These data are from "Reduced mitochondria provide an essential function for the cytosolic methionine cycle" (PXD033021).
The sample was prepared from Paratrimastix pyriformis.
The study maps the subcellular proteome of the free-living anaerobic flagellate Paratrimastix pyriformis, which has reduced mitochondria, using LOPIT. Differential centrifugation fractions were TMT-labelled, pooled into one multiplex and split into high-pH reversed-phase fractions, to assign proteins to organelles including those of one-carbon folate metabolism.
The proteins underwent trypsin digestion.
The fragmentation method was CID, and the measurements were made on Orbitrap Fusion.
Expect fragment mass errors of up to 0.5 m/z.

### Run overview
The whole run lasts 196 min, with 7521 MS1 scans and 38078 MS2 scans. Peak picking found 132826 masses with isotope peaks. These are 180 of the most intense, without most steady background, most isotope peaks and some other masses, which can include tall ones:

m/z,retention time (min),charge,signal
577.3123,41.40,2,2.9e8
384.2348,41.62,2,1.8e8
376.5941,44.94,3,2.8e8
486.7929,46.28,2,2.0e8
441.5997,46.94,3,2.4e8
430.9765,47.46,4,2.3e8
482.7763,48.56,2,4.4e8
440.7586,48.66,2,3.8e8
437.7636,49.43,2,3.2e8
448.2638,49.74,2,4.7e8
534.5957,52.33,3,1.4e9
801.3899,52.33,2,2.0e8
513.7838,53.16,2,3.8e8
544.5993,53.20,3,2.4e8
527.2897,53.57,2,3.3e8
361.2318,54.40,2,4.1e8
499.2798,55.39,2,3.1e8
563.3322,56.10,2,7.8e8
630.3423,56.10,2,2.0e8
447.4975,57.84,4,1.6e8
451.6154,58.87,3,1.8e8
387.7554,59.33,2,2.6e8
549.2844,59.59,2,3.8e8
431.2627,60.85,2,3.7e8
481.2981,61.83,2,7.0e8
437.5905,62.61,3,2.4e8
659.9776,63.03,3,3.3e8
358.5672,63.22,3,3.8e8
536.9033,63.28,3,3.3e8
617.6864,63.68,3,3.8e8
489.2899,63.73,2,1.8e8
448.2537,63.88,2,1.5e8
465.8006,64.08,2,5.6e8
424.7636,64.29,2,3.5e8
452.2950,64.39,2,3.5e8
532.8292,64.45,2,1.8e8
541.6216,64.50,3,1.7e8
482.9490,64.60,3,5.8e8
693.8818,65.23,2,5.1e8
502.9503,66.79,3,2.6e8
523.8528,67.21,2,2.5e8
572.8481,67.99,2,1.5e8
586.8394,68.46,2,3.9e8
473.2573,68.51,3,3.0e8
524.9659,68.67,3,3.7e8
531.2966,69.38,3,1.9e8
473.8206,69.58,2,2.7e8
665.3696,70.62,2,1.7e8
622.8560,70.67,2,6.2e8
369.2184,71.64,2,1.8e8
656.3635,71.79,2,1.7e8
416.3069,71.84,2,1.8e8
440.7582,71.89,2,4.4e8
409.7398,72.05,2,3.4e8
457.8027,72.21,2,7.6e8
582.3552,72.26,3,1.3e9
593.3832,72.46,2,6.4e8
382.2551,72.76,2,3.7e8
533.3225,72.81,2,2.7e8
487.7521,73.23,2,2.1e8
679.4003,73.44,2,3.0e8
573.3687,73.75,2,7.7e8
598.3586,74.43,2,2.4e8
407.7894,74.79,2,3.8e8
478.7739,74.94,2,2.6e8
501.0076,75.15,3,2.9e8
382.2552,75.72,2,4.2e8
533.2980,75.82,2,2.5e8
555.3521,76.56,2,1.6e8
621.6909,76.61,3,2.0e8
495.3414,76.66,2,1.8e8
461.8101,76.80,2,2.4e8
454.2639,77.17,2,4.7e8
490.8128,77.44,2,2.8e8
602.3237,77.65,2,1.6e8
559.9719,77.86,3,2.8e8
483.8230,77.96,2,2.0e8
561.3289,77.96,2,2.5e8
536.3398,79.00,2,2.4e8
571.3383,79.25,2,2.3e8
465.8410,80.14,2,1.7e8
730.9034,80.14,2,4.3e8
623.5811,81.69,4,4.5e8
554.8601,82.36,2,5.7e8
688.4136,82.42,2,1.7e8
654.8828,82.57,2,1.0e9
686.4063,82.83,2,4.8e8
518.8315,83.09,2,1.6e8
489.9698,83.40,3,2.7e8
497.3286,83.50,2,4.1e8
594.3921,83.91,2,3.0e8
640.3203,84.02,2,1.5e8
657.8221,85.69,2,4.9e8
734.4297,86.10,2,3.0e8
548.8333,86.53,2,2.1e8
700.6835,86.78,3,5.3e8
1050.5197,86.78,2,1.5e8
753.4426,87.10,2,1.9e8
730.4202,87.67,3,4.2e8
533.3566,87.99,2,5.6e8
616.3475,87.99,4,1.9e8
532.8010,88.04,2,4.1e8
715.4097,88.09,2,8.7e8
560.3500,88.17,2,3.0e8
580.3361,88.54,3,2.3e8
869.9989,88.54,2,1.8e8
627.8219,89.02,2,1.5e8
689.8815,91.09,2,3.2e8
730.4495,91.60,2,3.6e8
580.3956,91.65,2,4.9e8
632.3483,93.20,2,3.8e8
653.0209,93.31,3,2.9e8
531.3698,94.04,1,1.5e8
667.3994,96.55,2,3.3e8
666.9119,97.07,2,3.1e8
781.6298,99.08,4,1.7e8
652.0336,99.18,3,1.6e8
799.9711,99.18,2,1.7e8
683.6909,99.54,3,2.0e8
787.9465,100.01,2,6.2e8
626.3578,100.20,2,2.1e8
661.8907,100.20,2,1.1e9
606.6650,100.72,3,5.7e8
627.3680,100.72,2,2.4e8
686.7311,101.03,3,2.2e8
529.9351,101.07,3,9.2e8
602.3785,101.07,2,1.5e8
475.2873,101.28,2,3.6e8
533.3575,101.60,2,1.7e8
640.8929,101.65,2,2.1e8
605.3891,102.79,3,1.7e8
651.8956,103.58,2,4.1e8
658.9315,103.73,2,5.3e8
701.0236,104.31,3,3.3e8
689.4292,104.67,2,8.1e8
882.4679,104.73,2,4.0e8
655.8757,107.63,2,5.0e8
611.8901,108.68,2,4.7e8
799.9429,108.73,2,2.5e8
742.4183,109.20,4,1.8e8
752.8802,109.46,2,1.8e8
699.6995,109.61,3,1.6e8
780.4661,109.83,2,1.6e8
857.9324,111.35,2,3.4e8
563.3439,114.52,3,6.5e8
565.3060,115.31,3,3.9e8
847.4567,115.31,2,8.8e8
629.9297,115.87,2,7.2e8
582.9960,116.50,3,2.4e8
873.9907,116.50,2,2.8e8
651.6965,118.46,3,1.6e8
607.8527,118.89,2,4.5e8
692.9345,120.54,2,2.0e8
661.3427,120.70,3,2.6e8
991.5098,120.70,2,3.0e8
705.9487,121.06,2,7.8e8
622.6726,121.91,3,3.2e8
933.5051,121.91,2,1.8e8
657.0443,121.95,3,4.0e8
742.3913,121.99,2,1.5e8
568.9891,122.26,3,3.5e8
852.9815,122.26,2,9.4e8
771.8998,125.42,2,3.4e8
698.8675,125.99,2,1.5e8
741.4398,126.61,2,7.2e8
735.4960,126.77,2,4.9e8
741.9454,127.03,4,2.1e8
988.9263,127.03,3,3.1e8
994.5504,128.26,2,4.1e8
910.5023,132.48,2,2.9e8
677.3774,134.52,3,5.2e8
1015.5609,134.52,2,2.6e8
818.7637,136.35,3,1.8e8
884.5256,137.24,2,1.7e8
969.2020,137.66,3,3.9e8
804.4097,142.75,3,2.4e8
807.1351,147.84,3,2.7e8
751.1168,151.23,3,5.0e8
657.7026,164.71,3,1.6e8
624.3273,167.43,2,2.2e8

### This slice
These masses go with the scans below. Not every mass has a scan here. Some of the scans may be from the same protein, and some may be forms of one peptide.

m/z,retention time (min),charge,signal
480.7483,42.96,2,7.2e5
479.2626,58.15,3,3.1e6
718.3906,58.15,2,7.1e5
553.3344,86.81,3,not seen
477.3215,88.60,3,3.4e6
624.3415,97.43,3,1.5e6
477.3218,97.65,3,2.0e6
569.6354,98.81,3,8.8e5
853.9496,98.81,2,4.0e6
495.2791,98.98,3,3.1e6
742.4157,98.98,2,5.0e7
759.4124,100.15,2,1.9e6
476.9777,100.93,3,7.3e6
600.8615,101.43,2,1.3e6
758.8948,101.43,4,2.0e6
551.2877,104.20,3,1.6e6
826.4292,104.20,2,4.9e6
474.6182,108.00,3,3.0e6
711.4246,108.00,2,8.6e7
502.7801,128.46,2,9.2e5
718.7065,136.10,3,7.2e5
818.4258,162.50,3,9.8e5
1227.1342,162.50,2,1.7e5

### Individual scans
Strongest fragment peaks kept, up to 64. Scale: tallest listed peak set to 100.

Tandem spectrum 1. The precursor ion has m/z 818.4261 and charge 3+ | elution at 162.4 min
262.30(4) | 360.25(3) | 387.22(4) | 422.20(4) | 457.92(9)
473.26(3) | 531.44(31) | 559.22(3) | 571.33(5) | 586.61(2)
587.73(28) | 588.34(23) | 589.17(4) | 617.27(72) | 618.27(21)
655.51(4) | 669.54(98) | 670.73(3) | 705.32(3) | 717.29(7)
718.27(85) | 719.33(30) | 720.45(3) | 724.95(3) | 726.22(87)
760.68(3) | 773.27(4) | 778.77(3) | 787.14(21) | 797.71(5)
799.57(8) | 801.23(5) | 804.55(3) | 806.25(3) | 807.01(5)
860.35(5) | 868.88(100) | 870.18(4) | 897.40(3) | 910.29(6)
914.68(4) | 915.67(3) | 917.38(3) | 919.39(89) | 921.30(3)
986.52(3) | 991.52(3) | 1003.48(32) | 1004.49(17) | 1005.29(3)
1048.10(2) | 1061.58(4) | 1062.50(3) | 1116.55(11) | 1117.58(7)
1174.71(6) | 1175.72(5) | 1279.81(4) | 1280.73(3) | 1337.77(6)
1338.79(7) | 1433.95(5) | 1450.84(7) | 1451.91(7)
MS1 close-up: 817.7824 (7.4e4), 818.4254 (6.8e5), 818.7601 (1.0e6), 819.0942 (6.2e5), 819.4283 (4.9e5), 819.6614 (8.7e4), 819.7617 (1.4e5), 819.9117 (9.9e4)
Peak assignments: {"y2+": 262.30, "b7++": 457.92, "b8++": 531.44, "b3+": 571.33, "b9++": 587.73, "y5+": 617.27, "y5+ M+1": 618.27, "b10++": 669.54, "y6+": 718.27, "y6+ M+1": 719.33, "b11++": 726.22, "b13++": 868.88, "b7-NH3+": 897.40, "b7+": 914.68, "b7+ M+1": 915.67, "b14++": 919.39, "y8-NH3+": 986.52, "y8+": 1003.48, "y8+ M+1": 1004.49, "b8+": 1061.58, "b8+ M+1": 1062.50, "y9+": 1116.55, "y9+ M+1": 1117.58, "b9+": 1174.71, "b9+ M+1": 1175.72, "y10+": 1279.81, "y10+ M+1": 1280.73, "b10+": 1337.77, "b11+": 1450.84, "b11+ M+1": 1451.91}
First choice: (tmt)-DILSNAAM(ox)LYIWVTPEESR (99%)

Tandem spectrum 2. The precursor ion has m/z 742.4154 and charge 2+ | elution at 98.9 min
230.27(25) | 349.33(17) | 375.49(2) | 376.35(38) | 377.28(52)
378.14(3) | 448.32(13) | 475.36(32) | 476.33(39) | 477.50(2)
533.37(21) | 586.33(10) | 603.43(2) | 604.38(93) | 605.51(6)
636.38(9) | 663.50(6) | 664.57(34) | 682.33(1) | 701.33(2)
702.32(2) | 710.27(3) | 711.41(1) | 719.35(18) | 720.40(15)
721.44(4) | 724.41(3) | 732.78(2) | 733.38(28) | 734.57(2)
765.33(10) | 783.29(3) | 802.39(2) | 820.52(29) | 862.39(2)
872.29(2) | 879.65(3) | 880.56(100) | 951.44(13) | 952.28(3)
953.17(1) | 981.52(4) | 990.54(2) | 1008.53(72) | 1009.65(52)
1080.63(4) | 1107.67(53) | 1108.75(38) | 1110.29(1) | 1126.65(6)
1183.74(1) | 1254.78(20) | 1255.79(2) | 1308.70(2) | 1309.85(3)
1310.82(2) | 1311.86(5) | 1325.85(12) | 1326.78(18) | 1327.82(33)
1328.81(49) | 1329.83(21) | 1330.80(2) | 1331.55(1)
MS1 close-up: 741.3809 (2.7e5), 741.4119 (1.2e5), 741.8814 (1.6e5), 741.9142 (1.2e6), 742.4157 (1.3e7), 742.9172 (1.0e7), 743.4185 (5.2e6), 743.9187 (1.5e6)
Peak assignments: {"a1+": 349.33, "y1+": 376.35, "b1+": 377.28, "b1+ M+1": 378.14, "a2+": 448.32, "y2+": 475.36, "b2+": 476.33, "b2+ M+1": 477.50, "b3+": 533.37, "y3-H2O+": 586.33, "y3+": 604.38, "y3+ M+1": 605.51, "a4+": 636.38, "b4+": 664.57, "y4+": 719.35, "precursor-H2O++": 733.38, "b5+": 765.33, "y5+": 820.52, "b6-H2O+": 862.39, "b6+": 880.56, "y6+": 951.44, "y6+ M+1": 952.28, "a7+": 981.52, "y7-H2O+": 990.54, "y7+": 1008.53, "y7+ M+1": 1009.65, "a8+": 1080.63, "y8+": 1107.67, "y8+ M+1": 1108.75}
First choice: (tmt)-FVGMTDEVK(tmt) (99%)

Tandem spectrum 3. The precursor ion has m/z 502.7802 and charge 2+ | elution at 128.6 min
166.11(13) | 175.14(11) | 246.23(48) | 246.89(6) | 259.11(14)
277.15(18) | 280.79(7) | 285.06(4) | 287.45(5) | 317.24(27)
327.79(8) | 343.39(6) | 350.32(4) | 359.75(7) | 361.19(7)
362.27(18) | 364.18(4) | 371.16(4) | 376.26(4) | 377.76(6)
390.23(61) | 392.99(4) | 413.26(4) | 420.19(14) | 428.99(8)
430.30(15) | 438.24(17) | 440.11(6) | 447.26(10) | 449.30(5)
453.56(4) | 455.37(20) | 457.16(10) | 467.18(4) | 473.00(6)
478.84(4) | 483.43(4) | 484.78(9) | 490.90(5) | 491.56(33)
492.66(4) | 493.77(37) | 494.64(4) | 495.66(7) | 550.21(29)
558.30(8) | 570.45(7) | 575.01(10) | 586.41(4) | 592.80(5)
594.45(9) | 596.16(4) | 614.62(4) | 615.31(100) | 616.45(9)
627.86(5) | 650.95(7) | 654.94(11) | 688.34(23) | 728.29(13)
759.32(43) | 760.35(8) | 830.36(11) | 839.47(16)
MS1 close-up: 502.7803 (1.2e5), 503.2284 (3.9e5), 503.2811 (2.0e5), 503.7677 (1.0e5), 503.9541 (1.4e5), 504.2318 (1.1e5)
Peak assignments: {"y1+": 175.14, "y2+": 246.23, "b2-H2O+": 259.11, "b2+": 277.15, "y3+": 317.24, "a3+": 362.27, "b3+": 390.23, "y4-NH3+": 413.26, "y4+": 430.30, "y8++": 438.24, "b4+": 447.26, "precursor-H2O++": 493.77, "y5+": 558.30, "y6+": 615.31, "y6+ M+1": 616.45, "b6+": 688.34, "b7+": 759.32, "b7+ M+1": 760.35, "b8+": 830.36}
First choice: (ac)-SFLGQLAAR (99%)

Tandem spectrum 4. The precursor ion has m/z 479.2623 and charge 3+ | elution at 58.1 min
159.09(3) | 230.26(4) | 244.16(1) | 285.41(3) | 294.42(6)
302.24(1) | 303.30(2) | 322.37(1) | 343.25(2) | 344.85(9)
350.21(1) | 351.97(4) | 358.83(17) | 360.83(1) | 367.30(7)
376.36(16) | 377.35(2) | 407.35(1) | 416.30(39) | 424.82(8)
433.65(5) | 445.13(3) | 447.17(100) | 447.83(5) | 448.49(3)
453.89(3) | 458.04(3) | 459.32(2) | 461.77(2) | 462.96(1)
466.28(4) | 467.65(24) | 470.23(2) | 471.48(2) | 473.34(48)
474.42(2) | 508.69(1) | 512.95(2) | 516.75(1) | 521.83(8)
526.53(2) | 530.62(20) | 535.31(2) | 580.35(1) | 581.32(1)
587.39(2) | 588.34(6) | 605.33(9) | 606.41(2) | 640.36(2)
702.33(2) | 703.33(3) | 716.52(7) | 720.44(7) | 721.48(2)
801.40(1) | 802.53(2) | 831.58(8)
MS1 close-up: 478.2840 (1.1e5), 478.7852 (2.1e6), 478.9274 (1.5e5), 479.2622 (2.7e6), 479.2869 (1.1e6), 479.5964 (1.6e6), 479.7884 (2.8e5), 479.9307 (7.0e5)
Peak assignments: {"immonium W": 159.09, "b3++": 358.83, "b1+": 367.30, "y1+": 376.36, "y1+ M+1": 377.35, "b4++": 416.30, "y5++": 453.89, "y2-H2O+": 459.32, "precursor-H2O+++": 473.34, "b6++ or b2+": 530.62, "y3-H2O+": 587.39, "y3+": 605.33, "y3+ M+1": 606.41, "b3+": 716.52, "y4+": 720.44, "y4+ M+1": 721.48, "b4+": 831.58}
First choice: (tmt)-HYWDQTK(tmt) (99%)

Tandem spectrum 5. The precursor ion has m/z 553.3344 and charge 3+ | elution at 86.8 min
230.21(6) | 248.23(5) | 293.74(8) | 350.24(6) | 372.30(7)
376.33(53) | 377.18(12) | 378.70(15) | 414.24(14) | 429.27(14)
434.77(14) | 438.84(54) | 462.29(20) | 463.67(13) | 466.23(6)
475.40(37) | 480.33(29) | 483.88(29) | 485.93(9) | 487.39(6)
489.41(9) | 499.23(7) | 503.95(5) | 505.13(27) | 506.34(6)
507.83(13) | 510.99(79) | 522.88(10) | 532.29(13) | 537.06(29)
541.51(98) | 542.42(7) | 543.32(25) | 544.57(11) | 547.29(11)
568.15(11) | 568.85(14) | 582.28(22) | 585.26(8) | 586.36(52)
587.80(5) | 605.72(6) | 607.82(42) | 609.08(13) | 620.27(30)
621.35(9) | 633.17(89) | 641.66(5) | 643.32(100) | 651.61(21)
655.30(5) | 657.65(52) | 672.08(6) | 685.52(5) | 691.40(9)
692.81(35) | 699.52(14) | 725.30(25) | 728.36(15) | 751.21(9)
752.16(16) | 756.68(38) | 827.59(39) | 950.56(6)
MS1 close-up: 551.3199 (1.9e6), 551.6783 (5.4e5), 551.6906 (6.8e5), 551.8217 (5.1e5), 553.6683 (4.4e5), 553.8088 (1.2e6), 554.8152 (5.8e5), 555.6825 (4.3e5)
Peak assignments: {"y3++": 293.74, "y4++": 350.24, "b4++": 372.30, "y1+": 376.33, "y1+ M+1": 377.18, "y9+++": 438.84, "b6++": 480.33, "y2+": 489.41, "y7++": 522.88, "b7++": 537.06, "b8++": 585.26, "y3+": 586.36, "y9++": 657.65, "y4+": 699.52}
First choice: (tmt)-DRLESELPIK(tmt) (99%)

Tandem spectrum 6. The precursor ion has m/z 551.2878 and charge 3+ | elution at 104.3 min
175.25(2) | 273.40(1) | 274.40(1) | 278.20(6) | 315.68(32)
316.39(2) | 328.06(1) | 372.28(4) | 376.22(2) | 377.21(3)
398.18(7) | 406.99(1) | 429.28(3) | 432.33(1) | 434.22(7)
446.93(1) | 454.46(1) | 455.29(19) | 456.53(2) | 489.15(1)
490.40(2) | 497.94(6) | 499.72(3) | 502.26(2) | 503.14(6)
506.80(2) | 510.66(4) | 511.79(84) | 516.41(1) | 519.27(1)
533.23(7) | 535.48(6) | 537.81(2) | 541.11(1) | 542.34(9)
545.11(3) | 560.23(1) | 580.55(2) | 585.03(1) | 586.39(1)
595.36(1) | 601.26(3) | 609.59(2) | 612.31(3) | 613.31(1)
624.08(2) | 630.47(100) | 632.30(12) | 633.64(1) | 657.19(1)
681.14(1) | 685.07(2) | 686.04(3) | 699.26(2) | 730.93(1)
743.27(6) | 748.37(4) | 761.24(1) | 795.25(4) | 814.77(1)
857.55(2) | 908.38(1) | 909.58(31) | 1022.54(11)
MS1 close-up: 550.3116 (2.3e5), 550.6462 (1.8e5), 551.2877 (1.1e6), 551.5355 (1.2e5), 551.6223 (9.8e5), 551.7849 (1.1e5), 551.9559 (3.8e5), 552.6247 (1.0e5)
Peak assignments: {"y1+": 175.25, "y5++": 315.68, "y6++": 372.28, "y7++": 429.28, "y3+": 434.22, "b6++": 455.29, "y8++": 510.66, "b7++": 511.79, "y4+": 533.23, "y5-H2O+": 612.31, "y5-H2O+ M+1": 613.31, "y5+": 630.47, "b4+": 632.30, "y6+": 743.27, "b5+": 795.25, "y7+": 857.55, "b6+": 909.58, "b7+": 1022.54}
First choice: (tmt)-AMAEYNLPVC(cam)VR (99%)

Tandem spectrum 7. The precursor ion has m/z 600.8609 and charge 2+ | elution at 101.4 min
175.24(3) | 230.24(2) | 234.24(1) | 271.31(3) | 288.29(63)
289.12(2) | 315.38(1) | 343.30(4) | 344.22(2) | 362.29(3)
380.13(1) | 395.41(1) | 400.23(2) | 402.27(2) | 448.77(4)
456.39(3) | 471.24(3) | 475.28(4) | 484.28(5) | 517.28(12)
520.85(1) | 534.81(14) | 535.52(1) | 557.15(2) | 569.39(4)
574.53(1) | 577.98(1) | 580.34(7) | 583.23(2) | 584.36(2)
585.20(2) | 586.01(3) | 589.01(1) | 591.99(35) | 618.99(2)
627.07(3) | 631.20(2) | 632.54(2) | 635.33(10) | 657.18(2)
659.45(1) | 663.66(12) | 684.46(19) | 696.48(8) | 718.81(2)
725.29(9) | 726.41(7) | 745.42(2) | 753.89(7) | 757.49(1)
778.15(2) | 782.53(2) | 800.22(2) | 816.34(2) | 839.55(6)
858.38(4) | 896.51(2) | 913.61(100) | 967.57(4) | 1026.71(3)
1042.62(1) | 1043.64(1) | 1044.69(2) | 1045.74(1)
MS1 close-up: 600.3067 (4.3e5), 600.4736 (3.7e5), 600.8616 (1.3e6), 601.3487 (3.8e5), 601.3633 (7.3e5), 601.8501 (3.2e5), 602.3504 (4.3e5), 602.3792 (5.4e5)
Peak assignments: {"y1+": 175.24, "y2-NH3+": 271.31, "y2+": 288.29, "b1+": 343.30, "b2+": 456.39, "y4+": 517.28, "b3+": 569.39, "precursor-H2O++": 591.99, "b4+": 684.46, "y7+": 858.38, "b6+": 913.61, "b7+": 1026.71}
First choice: (tmt)-LLLDNDIR (99%)

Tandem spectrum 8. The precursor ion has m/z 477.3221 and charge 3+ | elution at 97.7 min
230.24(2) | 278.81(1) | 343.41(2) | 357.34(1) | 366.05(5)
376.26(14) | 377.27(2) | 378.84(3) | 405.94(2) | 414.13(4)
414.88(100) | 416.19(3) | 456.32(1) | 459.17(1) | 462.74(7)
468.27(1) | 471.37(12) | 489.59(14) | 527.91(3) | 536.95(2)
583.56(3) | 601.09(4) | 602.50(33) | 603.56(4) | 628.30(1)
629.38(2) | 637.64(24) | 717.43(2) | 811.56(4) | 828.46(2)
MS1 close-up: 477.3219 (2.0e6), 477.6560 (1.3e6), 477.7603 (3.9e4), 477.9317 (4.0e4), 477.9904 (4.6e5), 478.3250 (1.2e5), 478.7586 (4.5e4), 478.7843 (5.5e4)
Peak assignments: {"y1+": 376.26, "y1+ M+1": 377.27, "b5++": 414.88, "b7++": 527.91, "y3+": 602.50, "y3+ M+1": 603.56, "y4+": 717.43, "b5-NH3+": 811.56, "b5+": 828.46}
First choice: (tmt)-RLTLDIIK(tmt) (99%)

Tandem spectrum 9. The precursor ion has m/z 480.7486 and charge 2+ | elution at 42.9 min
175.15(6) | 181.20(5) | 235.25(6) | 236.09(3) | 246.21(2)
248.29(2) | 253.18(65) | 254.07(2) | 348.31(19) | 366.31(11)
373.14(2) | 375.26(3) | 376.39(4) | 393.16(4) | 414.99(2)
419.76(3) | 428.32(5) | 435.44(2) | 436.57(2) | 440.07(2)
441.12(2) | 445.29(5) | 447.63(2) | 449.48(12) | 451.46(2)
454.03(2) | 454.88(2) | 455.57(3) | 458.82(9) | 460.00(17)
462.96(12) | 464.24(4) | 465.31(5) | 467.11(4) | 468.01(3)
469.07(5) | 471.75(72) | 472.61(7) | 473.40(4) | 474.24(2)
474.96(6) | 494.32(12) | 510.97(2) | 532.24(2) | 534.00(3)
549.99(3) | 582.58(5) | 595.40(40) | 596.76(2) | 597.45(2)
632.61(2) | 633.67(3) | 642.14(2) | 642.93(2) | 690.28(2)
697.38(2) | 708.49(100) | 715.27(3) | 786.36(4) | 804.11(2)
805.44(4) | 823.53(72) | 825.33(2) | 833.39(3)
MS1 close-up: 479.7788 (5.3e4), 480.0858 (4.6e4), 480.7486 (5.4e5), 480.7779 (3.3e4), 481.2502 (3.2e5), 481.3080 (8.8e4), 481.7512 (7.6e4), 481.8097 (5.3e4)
Peak assignments: {"y1+": 175.15, "b2-H2O+": 235.25, "y2+": 246.21, "b2+": 253.18, "b3-H2O+": 348.31, "b3+": 366.31, "y3-H2O+": 375.26, "precursor-H2O++": 471.75, "y4+": 494.32, "y5+": 595.40, "y6+": 708.49, "b7+": 786.36, "y7-H2O+": 805.44, "y7+": 823.53}
First choice: HDLTTFAR (99%)

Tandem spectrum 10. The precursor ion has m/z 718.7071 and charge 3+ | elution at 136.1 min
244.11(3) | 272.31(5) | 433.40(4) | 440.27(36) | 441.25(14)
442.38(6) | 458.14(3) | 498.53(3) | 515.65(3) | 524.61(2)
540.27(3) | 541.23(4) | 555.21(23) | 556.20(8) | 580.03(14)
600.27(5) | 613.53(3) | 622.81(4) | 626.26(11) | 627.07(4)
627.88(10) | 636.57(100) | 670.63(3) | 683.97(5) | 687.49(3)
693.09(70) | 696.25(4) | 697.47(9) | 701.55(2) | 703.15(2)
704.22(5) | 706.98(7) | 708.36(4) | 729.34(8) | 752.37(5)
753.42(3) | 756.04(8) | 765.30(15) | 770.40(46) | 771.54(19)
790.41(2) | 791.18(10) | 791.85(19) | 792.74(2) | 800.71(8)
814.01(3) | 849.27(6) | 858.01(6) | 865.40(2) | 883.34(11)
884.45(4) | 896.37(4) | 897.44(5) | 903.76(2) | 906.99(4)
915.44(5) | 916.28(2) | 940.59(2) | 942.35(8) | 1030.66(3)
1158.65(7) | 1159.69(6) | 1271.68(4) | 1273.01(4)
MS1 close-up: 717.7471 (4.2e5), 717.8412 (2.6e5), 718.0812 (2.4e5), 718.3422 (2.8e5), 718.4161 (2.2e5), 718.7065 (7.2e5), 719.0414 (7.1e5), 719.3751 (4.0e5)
Peak assignments: {"y2+": 272.31, "y4+": 440.27, "y4+ M+1": 441.25, "y5+": 555.21, "y5+ M+1": 556.20, "b7++": 580.03, "b3+": 600.27, "y6+": 626.26, "y6+ M+1": 627.07, "b8++": 636.57, "b9++": 693.09, "y7-NH3+": 696.25, "b4+": 729.34, "b11++": 765.30, "y8+": 770.40, "y8+ M+1": 771.54, "b12-H2O++": 791.18, "b13++": 858.01, "y9+": 883.34, "y9+ M+1": 884.45, "b5+": 915.44, "b5+ M+1": 916.28, "b7+": 1158.65, "b8+": 1271.68}
First choice: (tmt)-QLEEWDQLLGSADPAPR (99%)

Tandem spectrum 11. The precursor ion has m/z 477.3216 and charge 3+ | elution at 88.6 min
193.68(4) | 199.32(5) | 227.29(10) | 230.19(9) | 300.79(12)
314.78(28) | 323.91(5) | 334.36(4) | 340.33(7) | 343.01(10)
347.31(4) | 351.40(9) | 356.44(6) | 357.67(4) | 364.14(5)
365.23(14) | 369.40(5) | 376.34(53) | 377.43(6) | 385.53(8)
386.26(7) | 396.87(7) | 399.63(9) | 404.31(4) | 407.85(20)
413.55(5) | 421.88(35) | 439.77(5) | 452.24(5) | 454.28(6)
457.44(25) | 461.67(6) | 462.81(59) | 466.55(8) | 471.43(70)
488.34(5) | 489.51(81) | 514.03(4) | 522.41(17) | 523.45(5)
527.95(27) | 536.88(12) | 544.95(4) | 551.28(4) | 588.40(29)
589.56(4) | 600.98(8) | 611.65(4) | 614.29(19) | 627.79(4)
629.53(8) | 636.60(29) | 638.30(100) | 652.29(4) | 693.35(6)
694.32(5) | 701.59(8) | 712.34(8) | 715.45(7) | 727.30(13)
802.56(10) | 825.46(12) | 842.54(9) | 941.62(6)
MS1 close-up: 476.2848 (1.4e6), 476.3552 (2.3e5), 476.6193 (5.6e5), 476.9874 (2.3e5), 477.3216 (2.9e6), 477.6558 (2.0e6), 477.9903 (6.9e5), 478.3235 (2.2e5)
Peak assignments: {"b1++": 193.68, "b3++": 300.79, "y1+": 376.34, "y1+ M+1": 377.43, "b1+": 386.26, "y6-H2O++": 457.44, "y6++": 466.55, "y2+": 489.51, "b7++": 527.95, "b6+": 941.62}
First choice: (tmt)-RLTLDIIK(tmt) (90%)

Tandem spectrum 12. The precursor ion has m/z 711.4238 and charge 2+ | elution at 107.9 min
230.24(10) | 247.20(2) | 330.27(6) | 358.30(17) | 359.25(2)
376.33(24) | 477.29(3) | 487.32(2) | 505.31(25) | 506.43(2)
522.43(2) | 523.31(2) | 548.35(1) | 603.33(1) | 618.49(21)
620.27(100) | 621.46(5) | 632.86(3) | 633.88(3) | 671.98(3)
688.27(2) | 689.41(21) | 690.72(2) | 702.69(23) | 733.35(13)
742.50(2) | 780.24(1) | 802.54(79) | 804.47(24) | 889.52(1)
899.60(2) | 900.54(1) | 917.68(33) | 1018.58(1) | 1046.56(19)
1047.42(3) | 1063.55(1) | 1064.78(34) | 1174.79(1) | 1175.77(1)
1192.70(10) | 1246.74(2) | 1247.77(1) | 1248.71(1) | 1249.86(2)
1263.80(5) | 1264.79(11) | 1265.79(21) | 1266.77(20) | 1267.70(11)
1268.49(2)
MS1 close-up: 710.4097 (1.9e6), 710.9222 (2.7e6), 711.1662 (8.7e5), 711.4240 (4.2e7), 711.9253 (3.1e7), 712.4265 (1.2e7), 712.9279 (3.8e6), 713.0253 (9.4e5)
Peak assignments: {"a1+": 330.27, "b1+ or y1-H2O+": 358.30, "y1+": 376.33, "a2+": 477.29, "y2+ or b2+": 505.31, "b3-NH3+": 603.33, "y3+": 618.49, "b3+": 620.27, "b3+ M+1": 621.46, "y4+": 689.41, "precursor-H2O++": 702.69, "b4+": 733.35, "y5+": 802.54, "b5+": 804.47, "y6+": 917.68, "b7+": 1046.56, "b7+ M+1": 1047.42, "y7+": 1064.78}
First choice: (tmt)-QFDLALEK(tmt) (99%)

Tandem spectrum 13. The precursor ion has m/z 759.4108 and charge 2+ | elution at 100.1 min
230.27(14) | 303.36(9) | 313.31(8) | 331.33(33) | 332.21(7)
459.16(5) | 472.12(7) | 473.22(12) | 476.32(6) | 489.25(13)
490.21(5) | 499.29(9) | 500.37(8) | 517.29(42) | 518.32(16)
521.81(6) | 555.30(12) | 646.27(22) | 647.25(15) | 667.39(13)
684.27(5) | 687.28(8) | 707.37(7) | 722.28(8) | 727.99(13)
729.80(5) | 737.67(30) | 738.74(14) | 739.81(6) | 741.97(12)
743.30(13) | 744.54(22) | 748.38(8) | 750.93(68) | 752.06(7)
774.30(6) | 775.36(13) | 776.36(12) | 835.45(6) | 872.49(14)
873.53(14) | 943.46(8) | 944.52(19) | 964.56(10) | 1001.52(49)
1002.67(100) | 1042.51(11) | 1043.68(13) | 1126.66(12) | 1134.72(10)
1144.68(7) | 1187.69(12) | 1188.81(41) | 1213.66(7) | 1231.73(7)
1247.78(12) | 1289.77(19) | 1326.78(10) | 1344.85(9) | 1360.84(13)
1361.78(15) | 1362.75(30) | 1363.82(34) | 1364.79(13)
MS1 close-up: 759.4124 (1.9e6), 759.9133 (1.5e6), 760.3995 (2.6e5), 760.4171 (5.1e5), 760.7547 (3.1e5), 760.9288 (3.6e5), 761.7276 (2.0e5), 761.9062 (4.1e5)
Peak assignments: {"a1+": 303.36, "b1+": 331.33, "y4-NH3+": 459.16, "y4+": 476.32, "a2+": 489.25, "b2-H2O+": 499.29, "b2+": 517.29, "b2+ M+1": 518.32, "y6+": 646.27, "b4+": 743.30, "y7+": 775.36, "b5+": 872.49, "b6+": 943.46, "y9+": 1001.52, "b7+": 1042.51, "b8-NH3+": 1126.66, "y10+": 1187.69, "b9-NH3+": 1213.66, "b10-NH3+": 1326.78}
First choice: (tmt)-TWPQ(deam)EAVTSIR (98%)

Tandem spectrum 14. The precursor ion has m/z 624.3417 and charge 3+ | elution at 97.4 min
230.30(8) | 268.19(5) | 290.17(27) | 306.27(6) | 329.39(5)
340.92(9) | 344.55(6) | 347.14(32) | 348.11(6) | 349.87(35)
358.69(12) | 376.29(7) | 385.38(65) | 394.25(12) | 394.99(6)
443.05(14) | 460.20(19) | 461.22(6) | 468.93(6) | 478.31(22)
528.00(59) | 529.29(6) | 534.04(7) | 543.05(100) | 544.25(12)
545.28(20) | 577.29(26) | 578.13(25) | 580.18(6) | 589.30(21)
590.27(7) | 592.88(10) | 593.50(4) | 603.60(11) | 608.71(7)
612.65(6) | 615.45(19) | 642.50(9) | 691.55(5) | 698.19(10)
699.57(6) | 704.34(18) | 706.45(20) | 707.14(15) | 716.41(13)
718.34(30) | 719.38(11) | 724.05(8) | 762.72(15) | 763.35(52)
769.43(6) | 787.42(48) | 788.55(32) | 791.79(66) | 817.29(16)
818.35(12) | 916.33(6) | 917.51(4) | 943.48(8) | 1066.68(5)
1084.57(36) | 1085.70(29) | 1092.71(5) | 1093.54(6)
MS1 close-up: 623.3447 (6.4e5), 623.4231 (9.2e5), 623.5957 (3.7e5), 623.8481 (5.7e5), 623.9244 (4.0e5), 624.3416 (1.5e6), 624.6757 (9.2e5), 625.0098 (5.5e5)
Peak assignments: none
First choice: no reliable match

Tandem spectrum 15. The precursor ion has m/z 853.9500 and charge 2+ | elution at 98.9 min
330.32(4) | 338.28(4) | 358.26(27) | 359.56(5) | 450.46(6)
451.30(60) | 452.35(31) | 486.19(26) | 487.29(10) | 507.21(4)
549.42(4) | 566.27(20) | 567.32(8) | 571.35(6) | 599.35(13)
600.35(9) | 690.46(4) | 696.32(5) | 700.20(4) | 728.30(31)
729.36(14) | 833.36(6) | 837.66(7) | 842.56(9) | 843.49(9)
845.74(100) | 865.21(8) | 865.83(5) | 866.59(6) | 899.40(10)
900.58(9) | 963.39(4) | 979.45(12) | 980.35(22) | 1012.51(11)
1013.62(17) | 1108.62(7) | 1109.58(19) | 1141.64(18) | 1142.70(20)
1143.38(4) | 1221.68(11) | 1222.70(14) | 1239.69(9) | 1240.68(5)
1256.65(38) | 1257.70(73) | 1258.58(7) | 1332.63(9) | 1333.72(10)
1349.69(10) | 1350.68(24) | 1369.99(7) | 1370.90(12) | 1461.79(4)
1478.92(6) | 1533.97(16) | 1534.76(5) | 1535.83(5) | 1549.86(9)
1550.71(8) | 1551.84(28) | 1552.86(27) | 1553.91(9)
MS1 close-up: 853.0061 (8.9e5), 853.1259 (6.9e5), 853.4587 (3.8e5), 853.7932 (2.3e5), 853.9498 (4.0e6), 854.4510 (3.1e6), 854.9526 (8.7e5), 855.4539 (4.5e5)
Peak assignments: {"a1+": 330.32, "y2+": 338.28, "b1+": 358.26, "y3+": 451.30, "b2+": 486.19, "b2+ M+1": 487.29, "y4-NH3+": 549.42, "y4+": 566.27, "y4+ M+1": 567.32, "a3+": 571.35, "b3+": 599.35, "a4+": 700.20, "b4+": 728.30, "b4+ M+1": 729.36, "b5+": 842.56, "precursor-NH3++": 845.74, "y7+": 865.21, "b6+": 899.40, "y8+": 979.45, "b7+": 1012.51, "y9+": 1108.62, "b8+": 1141.64, "y10+": 1221.68, "b9-NH3+": 1239.69, "b9-NH3+ M+1": 1240.68, "b9+": 1256.65, "y11-NH3+": 1332.63, "y11+": 1349.69}
First choice: (tmt)-QQLENGIEDIYR (99%)

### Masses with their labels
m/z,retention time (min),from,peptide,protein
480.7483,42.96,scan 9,HDLTTFAR,Uncharacterized protein (A0ABQ8UF94)
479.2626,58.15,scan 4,(tmt)-HYWDQTK(tmt),adenosine deaminase (A0ABQ8UL16)
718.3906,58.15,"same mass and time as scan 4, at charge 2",(tmt)-HYWDQTK(tmt),adenosine deaminase (A0ABQ8UL16)
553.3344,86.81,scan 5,(tmt)-DRLESELPIK(tmt),adenosine deaminase (A0ABQ8UL16)
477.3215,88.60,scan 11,(tmt)-RLTLDIIK(tmt),adenosine deaminase (A0ABQ8UL16)
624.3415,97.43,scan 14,unassigned,-
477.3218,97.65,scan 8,(tmt)-RLTLDIIK(tmt),adenosine deaminase (A0ABQ8UL16)
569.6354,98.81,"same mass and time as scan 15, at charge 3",(tmt)-QQLENGIEDIYR,adenosine deaminase (A0ABQ8UL16)
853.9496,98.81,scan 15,(tmt)-QQLENGIEDIYR,adenosine deaminase (A0ABQ8UL16)
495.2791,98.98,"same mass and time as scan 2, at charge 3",(tmt)-FVGMTDEVK(tmt),Uncharacterized protein (A0ABQ8UF94)
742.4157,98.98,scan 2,(tmt)-FVGMTDEVK(tmt),Uncharacterized protein (A0ABQ8UF94)
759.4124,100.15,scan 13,(tmt)-TWPQ(deam)EAVTSIR,Uncharacterized protein (A0ABQ8UF94)
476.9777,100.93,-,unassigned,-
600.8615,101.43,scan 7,(tmt)-LLLDNDIR,adenosine deaminase (A0ABQ8UL16)
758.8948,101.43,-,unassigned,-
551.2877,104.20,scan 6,(tmt)-AMAEYNLPVC(cam)VR,adenosine deaminase (A0ABQ8UL16)
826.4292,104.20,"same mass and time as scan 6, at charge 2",(tmt)-AMAEYNLPVC(cam)VR,adenosine deaminase (A0ABQ8UL16)
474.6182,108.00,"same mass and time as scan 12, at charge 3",(tmt)-QFDLALEK(tmt),Uncharacterized protein (A0ABQ8UF94)
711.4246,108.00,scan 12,(tmt)-QFDLALEK(tmt),Uncharacterized protein (A0ABQ8UF94)
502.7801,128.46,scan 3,(ac)-SFLGQLAAR,Dynein light intermediate chain (A0ABQ8UMP4)
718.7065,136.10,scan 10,(tmt)-QLEEWDQLLGSADPAPR,Dynein light intermediate chain (A0ABQ8UMP4)
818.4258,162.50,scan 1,(tmt)-DILSNAAM(ox)LYIWVTPEESR,Uncharacterized protein (A0ABQ8UF94)
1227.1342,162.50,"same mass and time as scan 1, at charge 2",(tmt)-DILSNAAM(ox)LYIWVTPEESR,Uncharacterized protein (A0ABQ8UF94)

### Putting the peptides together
- Scans 1, 2, 9, 12 and 13: 5 peptides of Uncharacterized protein (PAPYR_6440, A0ABQ8UF94). These scans cover residues 58-65, 132-140, 203-221, 289-296 and 301-311 of its 332 residues.
- Scans 3 and 10: 2 peptides of Dynein light intermediate chain (PAPYR_3494, A0ABQ8UMP4). These scans cover residues 2-10 and 393-409 of its 497 residues.
- Scans 4, 5, 6, 7, 8, 11 and 15: 6 peptides of adenosine deaminase (PAPYR_4924, A0ABQ8UL16). These scans cover residues 13-20, 139-150, 520-531, 569-578, 714-721 and 799-805 of its 885 residues.